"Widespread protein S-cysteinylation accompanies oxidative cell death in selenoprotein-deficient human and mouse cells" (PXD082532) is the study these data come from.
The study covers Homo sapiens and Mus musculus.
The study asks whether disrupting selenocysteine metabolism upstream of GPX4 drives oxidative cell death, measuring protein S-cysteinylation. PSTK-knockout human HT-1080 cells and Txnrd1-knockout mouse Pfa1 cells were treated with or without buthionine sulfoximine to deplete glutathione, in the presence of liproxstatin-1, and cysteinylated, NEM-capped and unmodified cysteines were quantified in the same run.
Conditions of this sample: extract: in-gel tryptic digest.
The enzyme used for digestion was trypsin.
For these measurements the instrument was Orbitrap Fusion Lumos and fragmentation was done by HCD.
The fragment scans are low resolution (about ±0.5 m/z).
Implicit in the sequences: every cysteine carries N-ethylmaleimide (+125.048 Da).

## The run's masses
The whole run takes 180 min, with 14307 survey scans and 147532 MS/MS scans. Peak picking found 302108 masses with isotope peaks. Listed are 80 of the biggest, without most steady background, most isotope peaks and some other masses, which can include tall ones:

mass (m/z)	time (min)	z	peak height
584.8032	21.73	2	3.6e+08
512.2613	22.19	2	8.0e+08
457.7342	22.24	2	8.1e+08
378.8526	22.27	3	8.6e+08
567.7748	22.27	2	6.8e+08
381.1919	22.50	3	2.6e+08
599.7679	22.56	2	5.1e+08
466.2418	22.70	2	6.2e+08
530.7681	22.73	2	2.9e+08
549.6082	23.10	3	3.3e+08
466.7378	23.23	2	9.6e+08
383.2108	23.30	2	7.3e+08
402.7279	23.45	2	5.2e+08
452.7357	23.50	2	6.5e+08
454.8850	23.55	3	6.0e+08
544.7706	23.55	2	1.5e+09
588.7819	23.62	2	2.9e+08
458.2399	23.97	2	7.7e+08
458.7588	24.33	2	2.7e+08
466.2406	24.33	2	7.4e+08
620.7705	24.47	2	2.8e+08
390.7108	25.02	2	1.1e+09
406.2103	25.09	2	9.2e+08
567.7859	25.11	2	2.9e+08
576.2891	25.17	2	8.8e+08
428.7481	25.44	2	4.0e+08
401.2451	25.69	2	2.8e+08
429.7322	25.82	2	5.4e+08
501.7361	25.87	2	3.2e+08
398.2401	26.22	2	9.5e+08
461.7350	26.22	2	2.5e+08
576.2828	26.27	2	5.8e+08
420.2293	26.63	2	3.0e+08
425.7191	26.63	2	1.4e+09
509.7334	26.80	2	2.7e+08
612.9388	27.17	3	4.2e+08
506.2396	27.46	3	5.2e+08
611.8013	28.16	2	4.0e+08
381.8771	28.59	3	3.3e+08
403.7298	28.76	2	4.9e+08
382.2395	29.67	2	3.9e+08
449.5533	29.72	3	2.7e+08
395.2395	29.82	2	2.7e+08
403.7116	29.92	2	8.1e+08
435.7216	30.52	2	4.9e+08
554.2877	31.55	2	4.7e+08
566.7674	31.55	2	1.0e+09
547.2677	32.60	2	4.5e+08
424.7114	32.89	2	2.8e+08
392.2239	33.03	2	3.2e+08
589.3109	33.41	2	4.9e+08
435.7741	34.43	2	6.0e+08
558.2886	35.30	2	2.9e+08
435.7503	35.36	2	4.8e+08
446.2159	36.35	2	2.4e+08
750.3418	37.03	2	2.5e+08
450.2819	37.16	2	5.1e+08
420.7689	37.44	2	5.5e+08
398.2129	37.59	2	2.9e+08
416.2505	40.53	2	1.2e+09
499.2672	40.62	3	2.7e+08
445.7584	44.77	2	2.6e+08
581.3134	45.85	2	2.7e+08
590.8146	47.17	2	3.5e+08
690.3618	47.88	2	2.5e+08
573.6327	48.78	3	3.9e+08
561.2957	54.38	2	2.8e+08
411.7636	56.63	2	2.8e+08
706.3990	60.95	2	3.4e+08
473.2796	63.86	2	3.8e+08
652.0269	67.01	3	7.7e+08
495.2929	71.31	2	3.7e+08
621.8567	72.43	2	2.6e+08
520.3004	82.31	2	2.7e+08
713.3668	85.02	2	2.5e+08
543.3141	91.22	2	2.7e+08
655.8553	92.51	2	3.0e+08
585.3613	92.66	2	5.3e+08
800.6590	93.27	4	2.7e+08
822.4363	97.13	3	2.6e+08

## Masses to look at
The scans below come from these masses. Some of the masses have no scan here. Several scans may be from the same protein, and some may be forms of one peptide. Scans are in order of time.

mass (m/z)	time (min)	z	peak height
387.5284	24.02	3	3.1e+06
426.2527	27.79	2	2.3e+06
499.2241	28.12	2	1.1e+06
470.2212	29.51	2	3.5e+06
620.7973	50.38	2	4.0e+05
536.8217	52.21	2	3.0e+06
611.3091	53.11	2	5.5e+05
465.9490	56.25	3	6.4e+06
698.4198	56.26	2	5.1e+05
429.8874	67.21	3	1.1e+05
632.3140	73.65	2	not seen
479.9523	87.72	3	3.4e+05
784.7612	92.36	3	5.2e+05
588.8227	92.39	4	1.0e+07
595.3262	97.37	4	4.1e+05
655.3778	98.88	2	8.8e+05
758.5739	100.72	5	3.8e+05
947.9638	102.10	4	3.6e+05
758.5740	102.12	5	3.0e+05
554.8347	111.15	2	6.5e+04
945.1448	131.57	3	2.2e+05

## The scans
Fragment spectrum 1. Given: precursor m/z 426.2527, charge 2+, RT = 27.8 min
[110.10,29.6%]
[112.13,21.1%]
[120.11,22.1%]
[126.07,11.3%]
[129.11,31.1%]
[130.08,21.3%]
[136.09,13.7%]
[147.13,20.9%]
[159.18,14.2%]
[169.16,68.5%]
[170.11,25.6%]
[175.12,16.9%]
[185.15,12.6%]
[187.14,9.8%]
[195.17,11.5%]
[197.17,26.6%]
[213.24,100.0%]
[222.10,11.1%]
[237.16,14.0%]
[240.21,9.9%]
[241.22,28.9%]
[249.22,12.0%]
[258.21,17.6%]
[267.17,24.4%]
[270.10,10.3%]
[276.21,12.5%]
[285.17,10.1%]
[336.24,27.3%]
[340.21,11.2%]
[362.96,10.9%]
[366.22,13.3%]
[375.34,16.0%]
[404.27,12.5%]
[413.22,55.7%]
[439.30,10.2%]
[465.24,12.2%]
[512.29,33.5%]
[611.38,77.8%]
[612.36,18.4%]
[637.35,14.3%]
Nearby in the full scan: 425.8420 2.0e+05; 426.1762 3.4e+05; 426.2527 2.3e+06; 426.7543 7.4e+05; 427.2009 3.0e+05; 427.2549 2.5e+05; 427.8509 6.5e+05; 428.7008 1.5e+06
Best candidate: (+26)-TLVVHEK
ID confidence: very likely
Source protein: Superoxide dismutase [Cu-Zn] (SOD1, P00441, Homo sapiens)
Peaks accounted for: 110.10: immonium H, 129.11: y1-H2O, 147.13: y1, 213.24: a2, 241.22: b2, 258.21: y2-H2O, 276.21: y2, 340.21: b3, 362.96: y6 2+, 413.22: y3, 439.30: b4, 512.29: y4, 611.38: y5, 612.36: y5 isotope

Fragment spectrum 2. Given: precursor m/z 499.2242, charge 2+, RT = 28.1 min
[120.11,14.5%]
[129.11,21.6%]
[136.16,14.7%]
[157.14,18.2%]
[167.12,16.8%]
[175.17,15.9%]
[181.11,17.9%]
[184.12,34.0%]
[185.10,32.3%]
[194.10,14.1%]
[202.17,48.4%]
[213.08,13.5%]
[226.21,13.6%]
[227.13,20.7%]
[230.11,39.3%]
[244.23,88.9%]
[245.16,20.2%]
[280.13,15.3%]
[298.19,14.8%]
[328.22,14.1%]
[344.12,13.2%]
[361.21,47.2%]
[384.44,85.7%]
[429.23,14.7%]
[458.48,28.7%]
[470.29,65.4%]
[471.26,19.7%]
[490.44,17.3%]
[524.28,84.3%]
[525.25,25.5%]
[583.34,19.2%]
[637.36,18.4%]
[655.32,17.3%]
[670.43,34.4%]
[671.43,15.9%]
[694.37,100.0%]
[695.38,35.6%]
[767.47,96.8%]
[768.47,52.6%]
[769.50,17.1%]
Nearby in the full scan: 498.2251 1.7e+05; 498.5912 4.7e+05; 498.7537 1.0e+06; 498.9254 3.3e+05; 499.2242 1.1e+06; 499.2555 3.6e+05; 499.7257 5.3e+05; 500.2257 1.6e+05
Best candidate: (ac)-NM(ox)GLYGER
ID confidence: very likely
Source protein: Aspartate aminotransferase, mitochondrial (GOT2, P00505, Homo sapiens)
Peaks accounted for: 129.11: a1, 136.16: immonium Y, 157.14: b1, 175.17: y1, 344.12: b3-NH3, 361.21: y3 or b3, 490.44: precursor-H2O 2+, 524.28: y4, 525.25: y4 isotope, 637.36: y5 or b5, 694.37: y6, 695.38: y6 isotope

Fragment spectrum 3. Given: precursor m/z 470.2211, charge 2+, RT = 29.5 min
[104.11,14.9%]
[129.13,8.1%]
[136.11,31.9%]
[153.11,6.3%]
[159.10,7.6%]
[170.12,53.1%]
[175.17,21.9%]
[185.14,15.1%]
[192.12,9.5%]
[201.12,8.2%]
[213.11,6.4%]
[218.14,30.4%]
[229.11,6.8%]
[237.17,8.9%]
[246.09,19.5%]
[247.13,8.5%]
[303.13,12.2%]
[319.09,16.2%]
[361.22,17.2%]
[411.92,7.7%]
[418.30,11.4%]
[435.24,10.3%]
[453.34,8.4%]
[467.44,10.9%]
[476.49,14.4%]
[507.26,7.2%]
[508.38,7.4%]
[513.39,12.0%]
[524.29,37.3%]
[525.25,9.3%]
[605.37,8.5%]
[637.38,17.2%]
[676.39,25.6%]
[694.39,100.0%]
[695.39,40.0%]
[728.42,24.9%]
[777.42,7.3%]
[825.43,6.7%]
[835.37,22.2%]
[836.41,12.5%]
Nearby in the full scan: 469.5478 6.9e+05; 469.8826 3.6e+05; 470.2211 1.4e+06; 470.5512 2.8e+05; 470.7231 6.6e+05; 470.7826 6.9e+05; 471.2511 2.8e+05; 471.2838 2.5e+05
Relative to scan 2, the neutral mass is about 58.01 Da lighter. Recurring here: scan 2's y1, y4 and y6.
Best candidate: NMGLYGER
ID confidence: near certain
Source protein: Aspartate aminotransferase, mitochondrial (GOT2, P00505, Homo sapiens)
Peaks accounted for: 104.11: immonium M, 136.11: immonium Y, 175.17: y1, 218.14: a2, 229.11: b2-NH3, 246.09: b2, 303.13: b3, 361.22: y3, 507.26: y4-NH3, 524.29: y4, 525.25: y4 isotope, 637.38: y5, 676.39: y6-H2O, 694.39: y6, 695.39: y6 isotope, 825.43: y7

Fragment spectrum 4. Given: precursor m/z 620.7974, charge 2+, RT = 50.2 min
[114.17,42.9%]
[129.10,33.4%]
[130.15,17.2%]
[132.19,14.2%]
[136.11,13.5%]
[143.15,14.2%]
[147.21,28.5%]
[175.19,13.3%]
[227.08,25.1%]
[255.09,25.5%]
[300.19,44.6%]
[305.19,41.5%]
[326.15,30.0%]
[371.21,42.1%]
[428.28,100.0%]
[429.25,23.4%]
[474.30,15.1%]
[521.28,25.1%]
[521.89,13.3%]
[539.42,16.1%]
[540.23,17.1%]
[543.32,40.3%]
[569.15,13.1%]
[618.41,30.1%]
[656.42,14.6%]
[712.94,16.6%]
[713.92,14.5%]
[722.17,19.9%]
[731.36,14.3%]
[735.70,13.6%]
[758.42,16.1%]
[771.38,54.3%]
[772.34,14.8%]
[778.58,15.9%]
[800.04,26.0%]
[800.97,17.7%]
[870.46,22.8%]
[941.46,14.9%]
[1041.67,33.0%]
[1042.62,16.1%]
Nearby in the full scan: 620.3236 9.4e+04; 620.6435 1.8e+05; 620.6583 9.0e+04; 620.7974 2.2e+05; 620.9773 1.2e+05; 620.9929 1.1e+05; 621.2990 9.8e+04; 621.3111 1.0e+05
Best candidate: CAAVDVEPPSK
ID confidence: near certain
Source protein: Spliceosome associated factor 3, U4/U6 recycling protein (SART3, Q15020, Homo sapiens)
Peaks accounted for: 129.10: y1-H2O, 147.21: y1, 300.19: b2, 371.21: b3, 428.28: y4, 429.25: y4 isotope, 539.42: y5-H2O, 540.23: y5-NH3, 656.42: y6, 771.38: y7, 772.34: y7 isotope, 870.46: y8, 941.46: y9

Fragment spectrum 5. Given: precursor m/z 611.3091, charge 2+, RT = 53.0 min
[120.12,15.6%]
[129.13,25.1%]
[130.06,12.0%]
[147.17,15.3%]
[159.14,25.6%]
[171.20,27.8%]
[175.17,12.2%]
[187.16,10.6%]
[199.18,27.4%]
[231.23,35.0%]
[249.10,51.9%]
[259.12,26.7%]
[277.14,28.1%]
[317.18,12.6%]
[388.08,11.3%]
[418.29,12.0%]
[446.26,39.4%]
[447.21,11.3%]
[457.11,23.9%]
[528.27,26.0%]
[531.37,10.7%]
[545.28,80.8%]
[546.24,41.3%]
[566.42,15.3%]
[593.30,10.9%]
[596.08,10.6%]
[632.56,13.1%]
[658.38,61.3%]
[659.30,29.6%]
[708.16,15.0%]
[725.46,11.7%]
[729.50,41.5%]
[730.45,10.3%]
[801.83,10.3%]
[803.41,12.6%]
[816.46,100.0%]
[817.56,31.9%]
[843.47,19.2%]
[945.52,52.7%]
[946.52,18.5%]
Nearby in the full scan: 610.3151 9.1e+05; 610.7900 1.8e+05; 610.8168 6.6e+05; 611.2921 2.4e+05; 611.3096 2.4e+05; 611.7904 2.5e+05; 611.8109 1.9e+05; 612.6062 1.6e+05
Best candidate: EFESAIVEAAR
ID confidence: near certain
Source protein: Spliceosome associated factor 3, U4/U6 recycling protein (SART3, Q15020, Homo sapiens)
Peaks accounted for: 120.12: immonium F, 175.17: y1, 249.10: a2, 259.12: b2-H2O, 277.14: b2, 317.18: y3, 388.08: b3-H2O, 446.26: y4, 447.21: y4 isotope, 528.27: y5-NH3, 545.28: y5, 658.38: y6, 729.50: y7, 730.45: y7 isotope, 816.46: y8, 817.56: y8 isotope, 945.52: y9, 946.52: y9 isotope

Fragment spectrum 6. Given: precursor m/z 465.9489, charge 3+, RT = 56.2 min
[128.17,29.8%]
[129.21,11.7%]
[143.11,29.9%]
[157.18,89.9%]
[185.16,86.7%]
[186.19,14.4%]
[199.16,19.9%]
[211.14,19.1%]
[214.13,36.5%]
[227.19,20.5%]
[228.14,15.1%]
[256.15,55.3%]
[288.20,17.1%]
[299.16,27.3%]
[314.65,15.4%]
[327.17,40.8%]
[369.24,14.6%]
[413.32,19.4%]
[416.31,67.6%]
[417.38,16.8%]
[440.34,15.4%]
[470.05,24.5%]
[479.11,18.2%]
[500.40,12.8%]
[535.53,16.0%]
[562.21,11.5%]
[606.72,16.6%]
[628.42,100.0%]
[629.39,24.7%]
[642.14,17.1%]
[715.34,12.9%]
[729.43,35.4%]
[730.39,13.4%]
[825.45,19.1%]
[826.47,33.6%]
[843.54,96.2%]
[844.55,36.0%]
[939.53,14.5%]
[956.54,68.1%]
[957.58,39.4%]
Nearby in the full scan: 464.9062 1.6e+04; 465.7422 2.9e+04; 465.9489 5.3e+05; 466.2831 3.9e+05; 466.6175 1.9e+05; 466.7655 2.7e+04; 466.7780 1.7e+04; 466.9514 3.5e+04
Best candidate: IAAAILNTPDLRK
ID confidence: near certain
Source protein: Aspartate aminotransferase, mitochondrial (GOT2, P00505, Homo sapiens)
Peaks accounted for: 157.18: a2, 185.16: b2, 256.15: b3, 314.65: y5 2+, 327.17: b4, 413.32: y7-H2O 2+, 416.31: y3, 417.38: y3 isotope, 440.34: b5, 479.11: y8 2+, 535.53: y9 2+, 606.72: y11 2+, 628.42: y5, 629.39: y5 isotope, 642.14: y12 2+, 729.43: y6, 730.39: y6 isotope, 825.45: y7-H2O, 843.54: y7, 844.55: y7 isotope, 939.53: y8-NH3, 956.54: y8, 957.58: y8 isotope

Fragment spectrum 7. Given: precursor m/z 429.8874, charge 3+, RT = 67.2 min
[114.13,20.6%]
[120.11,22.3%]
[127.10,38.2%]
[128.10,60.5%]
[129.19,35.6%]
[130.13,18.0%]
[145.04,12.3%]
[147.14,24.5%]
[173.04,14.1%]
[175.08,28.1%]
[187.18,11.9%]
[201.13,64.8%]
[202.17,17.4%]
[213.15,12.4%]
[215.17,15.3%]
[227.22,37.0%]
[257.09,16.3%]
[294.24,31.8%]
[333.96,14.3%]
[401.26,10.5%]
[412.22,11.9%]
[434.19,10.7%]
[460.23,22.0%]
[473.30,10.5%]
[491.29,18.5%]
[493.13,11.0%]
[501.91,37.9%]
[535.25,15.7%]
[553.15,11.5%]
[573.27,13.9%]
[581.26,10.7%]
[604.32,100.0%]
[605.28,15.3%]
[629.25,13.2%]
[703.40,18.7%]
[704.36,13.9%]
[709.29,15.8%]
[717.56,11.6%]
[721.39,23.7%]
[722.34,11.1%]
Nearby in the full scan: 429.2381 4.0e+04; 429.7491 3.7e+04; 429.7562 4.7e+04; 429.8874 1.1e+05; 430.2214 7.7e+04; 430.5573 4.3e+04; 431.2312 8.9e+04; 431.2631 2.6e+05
Best candidate: GDIGSHWLQFK
ID confidence: near certain
Source protein: Up-regulator of cell proliferation (URGCP, Q8TCY9, Homo sapiens)
Peaks accounted for: 120.11: immonium F, 145.04: a2, 147.14: y1, 173.04: b2, 294.24: y2, 412.22: b5-H2O, 434.19: b8 2+, 473.30: y7 2+, 501.91: y8 2+, 535.25: y4, 721.39: y5, 722.34: y5 isotope

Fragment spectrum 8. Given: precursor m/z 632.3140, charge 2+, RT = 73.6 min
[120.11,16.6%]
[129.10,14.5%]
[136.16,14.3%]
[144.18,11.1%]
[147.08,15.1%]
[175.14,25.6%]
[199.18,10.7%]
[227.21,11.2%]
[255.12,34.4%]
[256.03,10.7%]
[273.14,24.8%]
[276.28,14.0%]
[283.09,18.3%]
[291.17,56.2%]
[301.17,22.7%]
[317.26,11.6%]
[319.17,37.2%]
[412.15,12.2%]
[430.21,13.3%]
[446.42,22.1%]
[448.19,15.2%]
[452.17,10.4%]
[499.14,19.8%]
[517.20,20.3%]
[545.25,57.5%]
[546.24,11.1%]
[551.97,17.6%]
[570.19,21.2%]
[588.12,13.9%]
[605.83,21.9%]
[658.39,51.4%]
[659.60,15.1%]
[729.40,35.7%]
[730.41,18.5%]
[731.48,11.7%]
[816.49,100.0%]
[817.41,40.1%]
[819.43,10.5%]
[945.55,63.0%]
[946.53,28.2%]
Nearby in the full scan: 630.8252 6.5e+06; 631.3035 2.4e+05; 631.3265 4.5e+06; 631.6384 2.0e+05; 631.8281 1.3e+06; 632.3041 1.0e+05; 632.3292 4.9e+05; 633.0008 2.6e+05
Relative to scan 5, the neutral mass is about 42.01 Da heavier. Shared peaks include that scan's y1, y3, y5, y6, y7, y8 and y9. Shifted by that mass: that scan's b2 to 319.17.
Best candidate: (ac)-EFESAIVEAAR
ID confidence: likely
Source protein: Spliceosome associated factor 3, U4/U6 recycling protein (SART3, Q15020, Homo sapiens), if the peptide is right
Peaks accounted for: 120.11: immonium F, 144.18: a1, 175.14: y1, 273.14: y5 2+, 291.17: a2, 301.17: b2-H2O, 317.26: y3, 319.17: b2, 430.21: b3-H2O, 448.19: b3, 517.20: b4-H2O, 545.25: y5, 546.24: y5 isotope, 658.39: y6, 729.40: y7, 730.41: y7 isotope, 816.49: y8, 817.41: y8 isotope, 945.55: y9, 946.53: y9 isotope

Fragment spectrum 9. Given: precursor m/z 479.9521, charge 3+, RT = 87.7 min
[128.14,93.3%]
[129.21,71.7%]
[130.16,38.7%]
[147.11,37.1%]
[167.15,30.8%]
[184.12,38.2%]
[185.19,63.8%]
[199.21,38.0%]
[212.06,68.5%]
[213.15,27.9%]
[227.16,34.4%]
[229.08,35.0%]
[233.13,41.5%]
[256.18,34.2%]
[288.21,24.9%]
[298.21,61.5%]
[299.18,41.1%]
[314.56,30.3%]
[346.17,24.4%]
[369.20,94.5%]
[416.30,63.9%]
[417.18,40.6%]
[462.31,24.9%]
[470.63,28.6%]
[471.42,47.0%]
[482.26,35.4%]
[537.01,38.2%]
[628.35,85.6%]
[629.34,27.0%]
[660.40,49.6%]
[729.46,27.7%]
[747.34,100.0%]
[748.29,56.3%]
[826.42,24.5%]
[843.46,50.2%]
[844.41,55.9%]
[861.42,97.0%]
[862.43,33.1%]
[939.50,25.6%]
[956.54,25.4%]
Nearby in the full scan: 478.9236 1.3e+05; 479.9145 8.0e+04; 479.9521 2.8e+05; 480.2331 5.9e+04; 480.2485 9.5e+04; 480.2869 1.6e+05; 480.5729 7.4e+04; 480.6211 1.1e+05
Compared with scan 6, this peptide measures about 42.01 Da heavier. The peaks in common include that scan's y3, y5, y6, y7 and y8. Shifted by that mass: that scan's b2 to 227.16, b4 to 369.20, b5 to 482.26.
Best candidate: (ac)-IAAAILNTPDLRK
ID confidence: very likely
Source protein: Aspartate aminotransferase, mitochondrial (GOT2, P00505, Homo sapiens)
Peaks accounted for: 128.14: a1, 147.11: y1, 199.21: a2, 227.16: b2, 298.21: b3 or b6 2+, 346.17: b7-H2O 2+, 369.20: b4, 416.30: y3, 482.26: b5, 628.35: y5, 629.34: y5 isotope, 729.46: y6, 826.42: y7-NH3, 843.46: y7, 939.50: y8-NH3, 956.54: y8

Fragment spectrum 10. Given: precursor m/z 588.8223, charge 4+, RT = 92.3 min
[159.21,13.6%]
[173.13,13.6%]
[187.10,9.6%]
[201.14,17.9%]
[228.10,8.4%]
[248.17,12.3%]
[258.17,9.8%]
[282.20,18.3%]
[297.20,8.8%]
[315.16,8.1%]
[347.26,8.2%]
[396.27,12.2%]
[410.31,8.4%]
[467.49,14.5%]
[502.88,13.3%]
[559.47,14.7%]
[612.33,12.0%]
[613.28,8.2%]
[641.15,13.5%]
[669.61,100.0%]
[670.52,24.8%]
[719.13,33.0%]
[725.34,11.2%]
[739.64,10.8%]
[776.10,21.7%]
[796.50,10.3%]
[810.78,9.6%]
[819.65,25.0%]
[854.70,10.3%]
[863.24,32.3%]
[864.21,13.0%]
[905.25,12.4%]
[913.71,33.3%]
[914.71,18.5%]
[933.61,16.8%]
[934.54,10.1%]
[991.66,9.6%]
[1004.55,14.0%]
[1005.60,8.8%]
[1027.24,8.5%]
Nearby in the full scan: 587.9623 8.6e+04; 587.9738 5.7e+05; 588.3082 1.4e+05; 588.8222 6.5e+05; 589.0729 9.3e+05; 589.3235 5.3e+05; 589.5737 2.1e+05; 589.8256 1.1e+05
Best candidate: ISVAGVTSSNVGYLAHAIHQVTK
ID confidence: near certain
Source protein: Aspartate aminotransferase, mitochondrial (GOT2, P00505, Homo sapiens)
Peaks accounted for: 173.13: a2, 201.14: b2, 248.17: y2, 282.20: b3-H2O, 347.26: y3, 410.31: b5-H2O, 467.49: y8 2+, 502.88: y9 2+, 559.47: y10 2+, 612.33: y5, 641.15: y11 2+, 669.61: y12 2+, 719.13: y13 2+, 725.34: y6, 776.10: y14 2+, 796.50: y7, 819.65: y15 2+, 863.24: y16 2+, 913.71: y17 2+, 933.61: y8, 934.54: y8 isotope, 991.66: y19 2+, 1004.55: y9, 1005.60: y9 isotope, 1027.24: y20 2+

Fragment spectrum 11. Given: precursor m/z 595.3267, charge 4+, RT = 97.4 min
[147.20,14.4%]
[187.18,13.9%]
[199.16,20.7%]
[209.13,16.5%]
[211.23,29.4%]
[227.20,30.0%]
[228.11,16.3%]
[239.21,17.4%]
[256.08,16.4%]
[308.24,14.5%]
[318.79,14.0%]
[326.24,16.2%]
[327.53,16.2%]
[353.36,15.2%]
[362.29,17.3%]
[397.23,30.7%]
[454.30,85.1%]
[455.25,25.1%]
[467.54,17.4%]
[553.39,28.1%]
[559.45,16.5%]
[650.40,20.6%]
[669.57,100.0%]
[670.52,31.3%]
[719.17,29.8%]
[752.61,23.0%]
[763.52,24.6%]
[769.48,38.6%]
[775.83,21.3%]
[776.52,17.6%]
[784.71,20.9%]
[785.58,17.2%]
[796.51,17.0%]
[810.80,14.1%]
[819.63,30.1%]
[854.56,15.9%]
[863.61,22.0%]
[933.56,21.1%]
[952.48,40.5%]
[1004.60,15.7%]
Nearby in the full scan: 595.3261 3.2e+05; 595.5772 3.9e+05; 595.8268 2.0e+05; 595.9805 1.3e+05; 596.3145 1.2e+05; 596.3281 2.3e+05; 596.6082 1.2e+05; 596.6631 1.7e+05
Relative to scan 10, the neutral mass is about 26.02 Da heavier. Shared peaks include that scan's y8, y8 2+, y9, y10 2+, y12 2+, y13 2+, y14 2+ and y15 2+. Moved by the same mass: scan 10's b2 to 227.20.
Best candidate: (+26)-ISVAGVTSSNVGYLAHAIHQVTK
ID confidence: very likely
Source protein: Aspartate aminotransferase, mitochondrial (GOT2, P00505, Homo sapiens)
Peaks accounted for: 147.20: y1, 199.16: a2, 209.13: b2-H2O, 227.20: b2, 308.24: b3-H2O, 326.24: b3, 397.23: b4, 454.30: b5, 455.25: b5 isotope, 467.54: y8 2+, 553.39: b6, 559.45: y10 2+, 669.57: y12 2+, 719.17: y13 2+, 775.83: y14 2+, 796.51: y7, 819.63: y15 2+, 933.56: y8, 952.48: b19 2+, 1004.60: y9

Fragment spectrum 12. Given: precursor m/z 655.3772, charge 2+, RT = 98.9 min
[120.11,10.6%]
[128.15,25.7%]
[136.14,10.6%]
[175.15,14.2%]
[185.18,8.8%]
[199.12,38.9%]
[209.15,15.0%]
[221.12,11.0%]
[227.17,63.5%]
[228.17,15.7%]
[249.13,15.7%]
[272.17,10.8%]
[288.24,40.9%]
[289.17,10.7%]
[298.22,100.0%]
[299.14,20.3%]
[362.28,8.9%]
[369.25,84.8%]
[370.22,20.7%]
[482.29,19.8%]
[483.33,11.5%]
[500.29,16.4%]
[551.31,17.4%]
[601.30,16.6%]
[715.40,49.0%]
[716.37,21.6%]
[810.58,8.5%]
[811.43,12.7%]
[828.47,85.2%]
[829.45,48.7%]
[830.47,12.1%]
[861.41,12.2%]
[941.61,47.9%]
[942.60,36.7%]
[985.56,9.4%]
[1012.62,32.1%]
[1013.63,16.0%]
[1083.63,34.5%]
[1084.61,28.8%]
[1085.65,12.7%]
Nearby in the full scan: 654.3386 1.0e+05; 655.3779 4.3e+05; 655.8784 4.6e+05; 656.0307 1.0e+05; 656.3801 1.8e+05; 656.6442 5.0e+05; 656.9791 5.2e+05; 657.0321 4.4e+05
Relative to scan 9, the neutral mass is about 128.09 Da lighter. Recurring here: scan 9's b2, b4 and b5. Moved by the same mass: that scan's y3 to 288.24 (y2 here), y5 to 500.29 (y4 here), y6 to 601.30 (y5 here), y7 to 715.40 (y6 here), y8 to 828.47 (y7 here).
Best candidate: (ac)-IAAAILNTPDLR
ID confidence: very likely
Source protein: Aspartate aminotransferase, mitochondrial (GOT2, P00505, Homo sapiens)
Peaks accounted for: 128.15: a1, 175.15: y1, 199.12: a2, 209.15: b2-H2O, 227.17: b2, 288.24: y2, 298.22: b3, 369.25: b4, 370.22: b4 isotope, 482.29: b5, 500.29: y4, 601.30: y5, 715.40: y6, 716.37: y6 isotope, 810.58: b8, 811.43: y7-NH3, 828.47: y7, 829.45: y7 isotope, 941.61: y8, 942.60: y8 isotope, 1012.62: y9, 1013.63: y9 isotope, 1083.63: y10, 1084.61: y10 isotope

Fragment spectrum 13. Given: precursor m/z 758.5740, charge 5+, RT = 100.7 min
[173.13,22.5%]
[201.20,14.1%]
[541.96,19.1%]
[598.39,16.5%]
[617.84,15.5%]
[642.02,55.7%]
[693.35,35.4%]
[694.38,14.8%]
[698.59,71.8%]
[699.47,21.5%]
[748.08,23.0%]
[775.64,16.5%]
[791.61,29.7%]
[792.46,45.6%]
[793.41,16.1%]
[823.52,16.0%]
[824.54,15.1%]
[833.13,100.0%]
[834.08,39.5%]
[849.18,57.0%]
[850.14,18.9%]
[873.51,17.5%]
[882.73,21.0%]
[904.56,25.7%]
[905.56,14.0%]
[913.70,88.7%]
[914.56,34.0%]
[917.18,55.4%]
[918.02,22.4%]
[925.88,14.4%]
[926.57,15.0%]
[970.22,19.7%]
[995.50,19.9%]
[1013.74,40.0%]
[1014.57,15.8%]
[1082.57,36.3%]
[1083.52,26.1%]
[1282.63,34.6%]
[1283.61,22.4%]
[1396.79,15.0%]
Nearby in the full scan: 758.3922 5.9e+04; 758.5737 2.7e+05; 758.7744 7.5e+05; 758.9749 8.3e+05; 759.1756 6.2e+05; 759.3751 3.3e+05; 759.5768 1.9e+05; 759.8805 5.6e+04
Best candidate: HVGDLGNVTADKDGVADVSIEDSVISLSGDHCIIGR
ID confidence: near certain
Source protein: Superoxide dismutase [Cu-Zn] (SOD1, P00441, Homo sapiens)
Peaks accounted for: 173.13: y3 2+, 541.96: y9 2+, 598.39: y10 2+, 617.84: b19 3+, 642.02: y11 2+, 693.35: b7, 694.38: b7 isotope, 698.59: b21 3+ or y12 2+, 748.08: y13 2+, 775.64: b16 2+, 791.61: y14 2+, 792.46: b8, 793.41: b8 isotope, 823.52: y6, 833.13: b17 2+, 849.18: y15 2+, 873.51: b18-H2O 2+, 882.73: b18 2+, 913.70: y16 2+, 917.18: b19-H2O 2+, 925.88: b19 2+, 970.22: y17 2+, 995.50: y8, 1013.74: y18 2+, 1082.57: y9, 1083.52: y9 isotope, 1282.63: y11, 1283.61: y11 isotope

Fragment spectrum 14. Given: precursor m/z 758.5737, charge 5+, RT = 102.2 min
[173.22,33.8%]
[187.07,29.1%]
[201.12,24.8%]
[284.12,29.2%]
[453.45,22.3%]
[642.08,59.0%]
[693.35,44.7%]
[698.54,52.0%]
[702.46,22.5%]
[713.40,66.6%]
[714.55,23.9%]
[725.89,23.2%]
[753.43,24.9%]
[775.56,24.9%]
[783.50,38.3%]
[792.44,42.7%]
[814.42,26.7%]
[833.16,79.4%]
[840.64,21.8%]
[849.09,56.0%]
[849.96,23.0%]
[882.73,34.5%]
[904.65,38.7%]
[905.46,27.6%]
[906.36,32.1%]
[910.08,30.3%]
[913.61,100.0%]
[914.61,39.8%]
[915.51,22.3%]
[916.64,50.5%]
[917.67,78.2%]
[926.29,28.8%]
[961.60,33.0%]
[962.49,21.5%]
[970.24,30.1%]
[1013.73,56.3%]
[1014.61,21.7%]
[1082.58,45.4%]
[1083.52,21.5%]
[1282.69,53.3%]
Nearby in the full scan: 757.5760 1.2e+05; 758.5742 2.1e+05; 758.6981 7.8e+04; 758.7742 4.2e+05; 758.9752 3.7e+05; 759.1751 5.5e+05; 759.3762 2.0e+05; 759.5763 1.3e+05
Same precursor as scan 13, but 2 min later. Recurring here: that scan's y3 2+, y9, y11, y11 2+, y15 2+, y16 2+, y17 2+ and y18 2+.
Best candidate: HVGDLGNVTADKDGVADVSIEDSVISLSGDHCIIGR
ID confidence: very likely
Source protein: Superoxide dismutase [Cu-Zn] (SOD1, P00441, Homo sapiens)
Peaks accounted for: 173.22: y3 2+, 642.08: y11 2+, 693.35: b7, 698.54: b21 3+ or y12 2+, 775.56: b16 2+ or b8-NH3, 792.44: b8, 833.16: b17 2+, 849.09: y15 2+, 882.73: b18 2+, 913.61: y16 2+, 926.29: b19 2+, 970.24: y17 2+, 1013.73: y18 2+, 1082.58: y9, 1083.52: y9 isotope, 1282.69: y11

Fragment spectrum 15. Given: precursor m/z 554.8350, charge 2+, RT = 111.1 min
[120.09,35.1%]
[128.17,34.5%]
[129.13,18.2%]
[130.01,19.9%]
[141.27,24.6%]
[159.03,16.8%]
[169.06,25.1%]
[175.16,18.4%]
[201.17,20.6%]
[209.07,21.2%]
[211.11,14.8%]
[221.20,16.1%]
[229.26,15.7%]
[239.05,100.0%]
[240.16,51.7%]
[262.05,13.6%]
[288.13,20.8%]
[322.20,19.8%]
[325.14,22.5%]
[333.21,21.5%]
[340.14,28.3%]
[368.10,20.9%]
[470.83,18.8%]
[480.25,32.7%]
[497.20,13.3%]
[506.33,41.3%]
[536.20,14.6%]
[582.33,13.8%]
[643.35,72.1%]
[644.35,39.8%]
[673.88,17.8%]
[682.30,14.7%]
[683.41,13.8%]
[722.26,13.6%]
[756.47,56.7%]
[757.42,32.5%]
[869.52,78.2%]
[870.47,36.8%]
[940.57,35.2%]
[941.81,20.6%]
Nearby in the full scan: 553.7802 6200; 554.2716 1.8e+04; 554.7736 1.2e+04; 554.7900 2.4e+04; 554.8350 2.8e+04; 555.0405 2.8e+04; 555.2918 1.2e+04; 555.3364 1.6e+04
Best candidate: PAAILHAFLR
ID confidence: near certain
Source protein: Up-regulator of cell proliferation (URGCP, Q8TCY9, Homo sapiens)
Peaks accounted for: 120.09: immonium F, 169.06: b2, 175.16: y1, 288.13: y2, 322.20: y5 2+, 325.14: a4, 470.83: y8 2+, 506.33: y4, 643.35: y5, 644.35: y5 isotope, 756.47: y6, 757.42: y6 isotope, 869.52: y7, 870.47: y7 isotope, 940.57: y8

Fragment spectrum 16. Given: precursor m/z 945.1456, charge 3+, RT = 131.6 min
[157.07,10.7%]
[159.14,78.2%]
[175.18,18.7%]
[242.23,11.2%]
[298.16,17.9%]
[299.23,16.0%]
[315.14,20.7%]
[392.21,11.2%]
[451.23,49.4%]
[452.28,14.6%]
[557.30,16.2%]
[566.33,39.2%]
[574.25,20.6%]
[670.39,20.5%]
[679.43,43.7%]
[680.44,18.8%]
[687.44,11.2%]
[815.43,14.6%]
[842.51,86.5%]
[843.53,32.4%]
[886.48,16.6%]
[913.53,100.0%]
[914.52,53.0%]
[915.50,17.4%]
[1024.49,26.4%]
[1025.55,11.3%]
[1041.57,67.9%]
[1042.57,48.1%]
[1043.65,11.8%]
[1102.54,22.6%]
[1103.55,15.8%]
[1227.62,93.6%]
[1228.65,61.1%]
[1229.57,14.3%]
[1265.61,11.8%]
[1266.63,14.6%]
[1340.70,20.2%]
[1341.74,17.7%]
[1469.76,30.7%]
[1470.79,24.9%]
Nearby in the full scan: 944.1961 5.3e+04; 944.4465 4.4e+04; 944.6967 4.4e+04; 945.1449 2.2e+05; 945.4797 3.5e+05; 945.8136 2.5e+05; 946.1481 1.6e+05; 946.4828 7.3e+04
Best candidate: ALNAGFIQATDYVEIWQAYLDYLR
ID confidence: near certain
Source protein: Spliceosome associated factor 3, U4/U6 recycling protein (SART3, Q15020, Homo sapiens)
Peaks accounted for: 157.07: a2 or y1-H2O, 159.14: immonium W, 175.18: y1, 451.23: y3, 452.28: y3 isotope, 557.30: b6-NH3, 566.33: y4, 574.25: b6, 670.39: b7-NH3, 679.43: y5, 680.44: y5 isotope, 687.44: b7, 815.43: b8, 842.51: y6, 843.53: y6 isotope, 886.48: b9, 913.53: y7, 914.52: y7 isotope, 1024.49: y8-NH3, 1025.55: y8-NH3 isotope, 1041.57: y8, 1042.57: y8 isotope, 1102.54: b11, 1103.55: b11 isotope, 1227.62: y9, 1228.65: y9 isotope, 1265.61: b12, 1340.70: y10, 1341.74: y10 isotope, 1469.76: y11, 1470.79: y11 isotope

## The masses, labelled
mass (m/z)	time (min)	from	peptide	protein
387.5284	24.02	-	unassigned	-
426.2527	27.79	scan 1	(+26)-TLVVHEK	SOD1
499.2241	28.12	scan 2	(ac)-NM(ox)GLYGER	GOT2
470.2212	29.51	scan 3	NMGLYGER	GOT2
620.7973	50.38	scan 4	CAAVDVEPPSK	SART3
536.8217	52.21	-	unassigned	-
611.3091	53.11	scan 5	EFESAIVEAAR	SART3
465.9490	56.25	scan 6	IAAAILNTPDLRK	GOT2
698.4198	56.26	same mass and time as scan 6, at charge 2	IAAAILNTPDLRK	GOT2
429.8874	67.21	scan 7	GDIGSHWLQFK	URGCP
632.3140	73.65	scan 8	(ac)-EFESAIVEAAR (uncertain)	SART3, if the peptide is right
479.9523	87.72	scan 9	(ac)-IAAAILNTPDLRK	GOT2
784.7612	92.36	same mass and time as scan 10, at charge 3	ISVAGVTSSNVGYLAHAIHQVTK	GOT2
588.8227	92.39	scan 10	ISVAGVTSSNVGYLAHAIHQVTK	GOT2
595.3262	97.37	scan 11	(+26)-ISVAGVTSSNVGYLAHAIHQVTK	GOT2
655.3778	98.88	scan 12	(ac)-IAAAILNTPDLR	GOT2
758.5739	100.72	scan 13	HVGDLGNVTADKDGVADVSIEDSVISLSGDHCIIGR	SOD1
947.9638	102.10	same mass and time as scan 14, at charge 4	HVGDLGNVTADKDGVADVSIEDSVISLSGDHCIIGR	SOD1
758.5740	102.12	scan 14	HVGDLGNVTADKDGVADVSIEDSVISLSGDHCIIGR	SOD1
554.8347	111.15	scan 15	PAAILHAFLR	URGCP
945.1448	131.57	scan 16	ALNAGFIQATDYVEIWQAYLDYLR	SART3

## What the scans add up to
- Scans 1, 13 and 14: 2 peptides of Superoxide dismutase [Cu-Zn] (SOD1, P00441, Homo sapiens). These scans cover residues 81-123 of its 154 residues.
- Scans 2, 3, 6, 9, 10, 11 and 12: 4 peptides of Aspartate aminotransferase, mitochondrial (GOT2, P00505, Homo sapiens). These scans cover residues 280-287, 326-338 and 408-430 of its 430 residues.
- Scans 4, 5 and 16: 3 peptides of Spliceosome associated factor 3, U4/U6 recycling protein (SART3, Q15020, Homo sapiens). These scans cover residues 233-243, 406-429 and 670-680 of its 963 residues. Scan 8 may belong here too.
- Scans 7 and 15: 2 peptides of Up-regulator of cell proliferation (URGCP, Q8TCY9, Homo sapiens). These scans cover residues 339-349 and 796-805 of its 931 residues.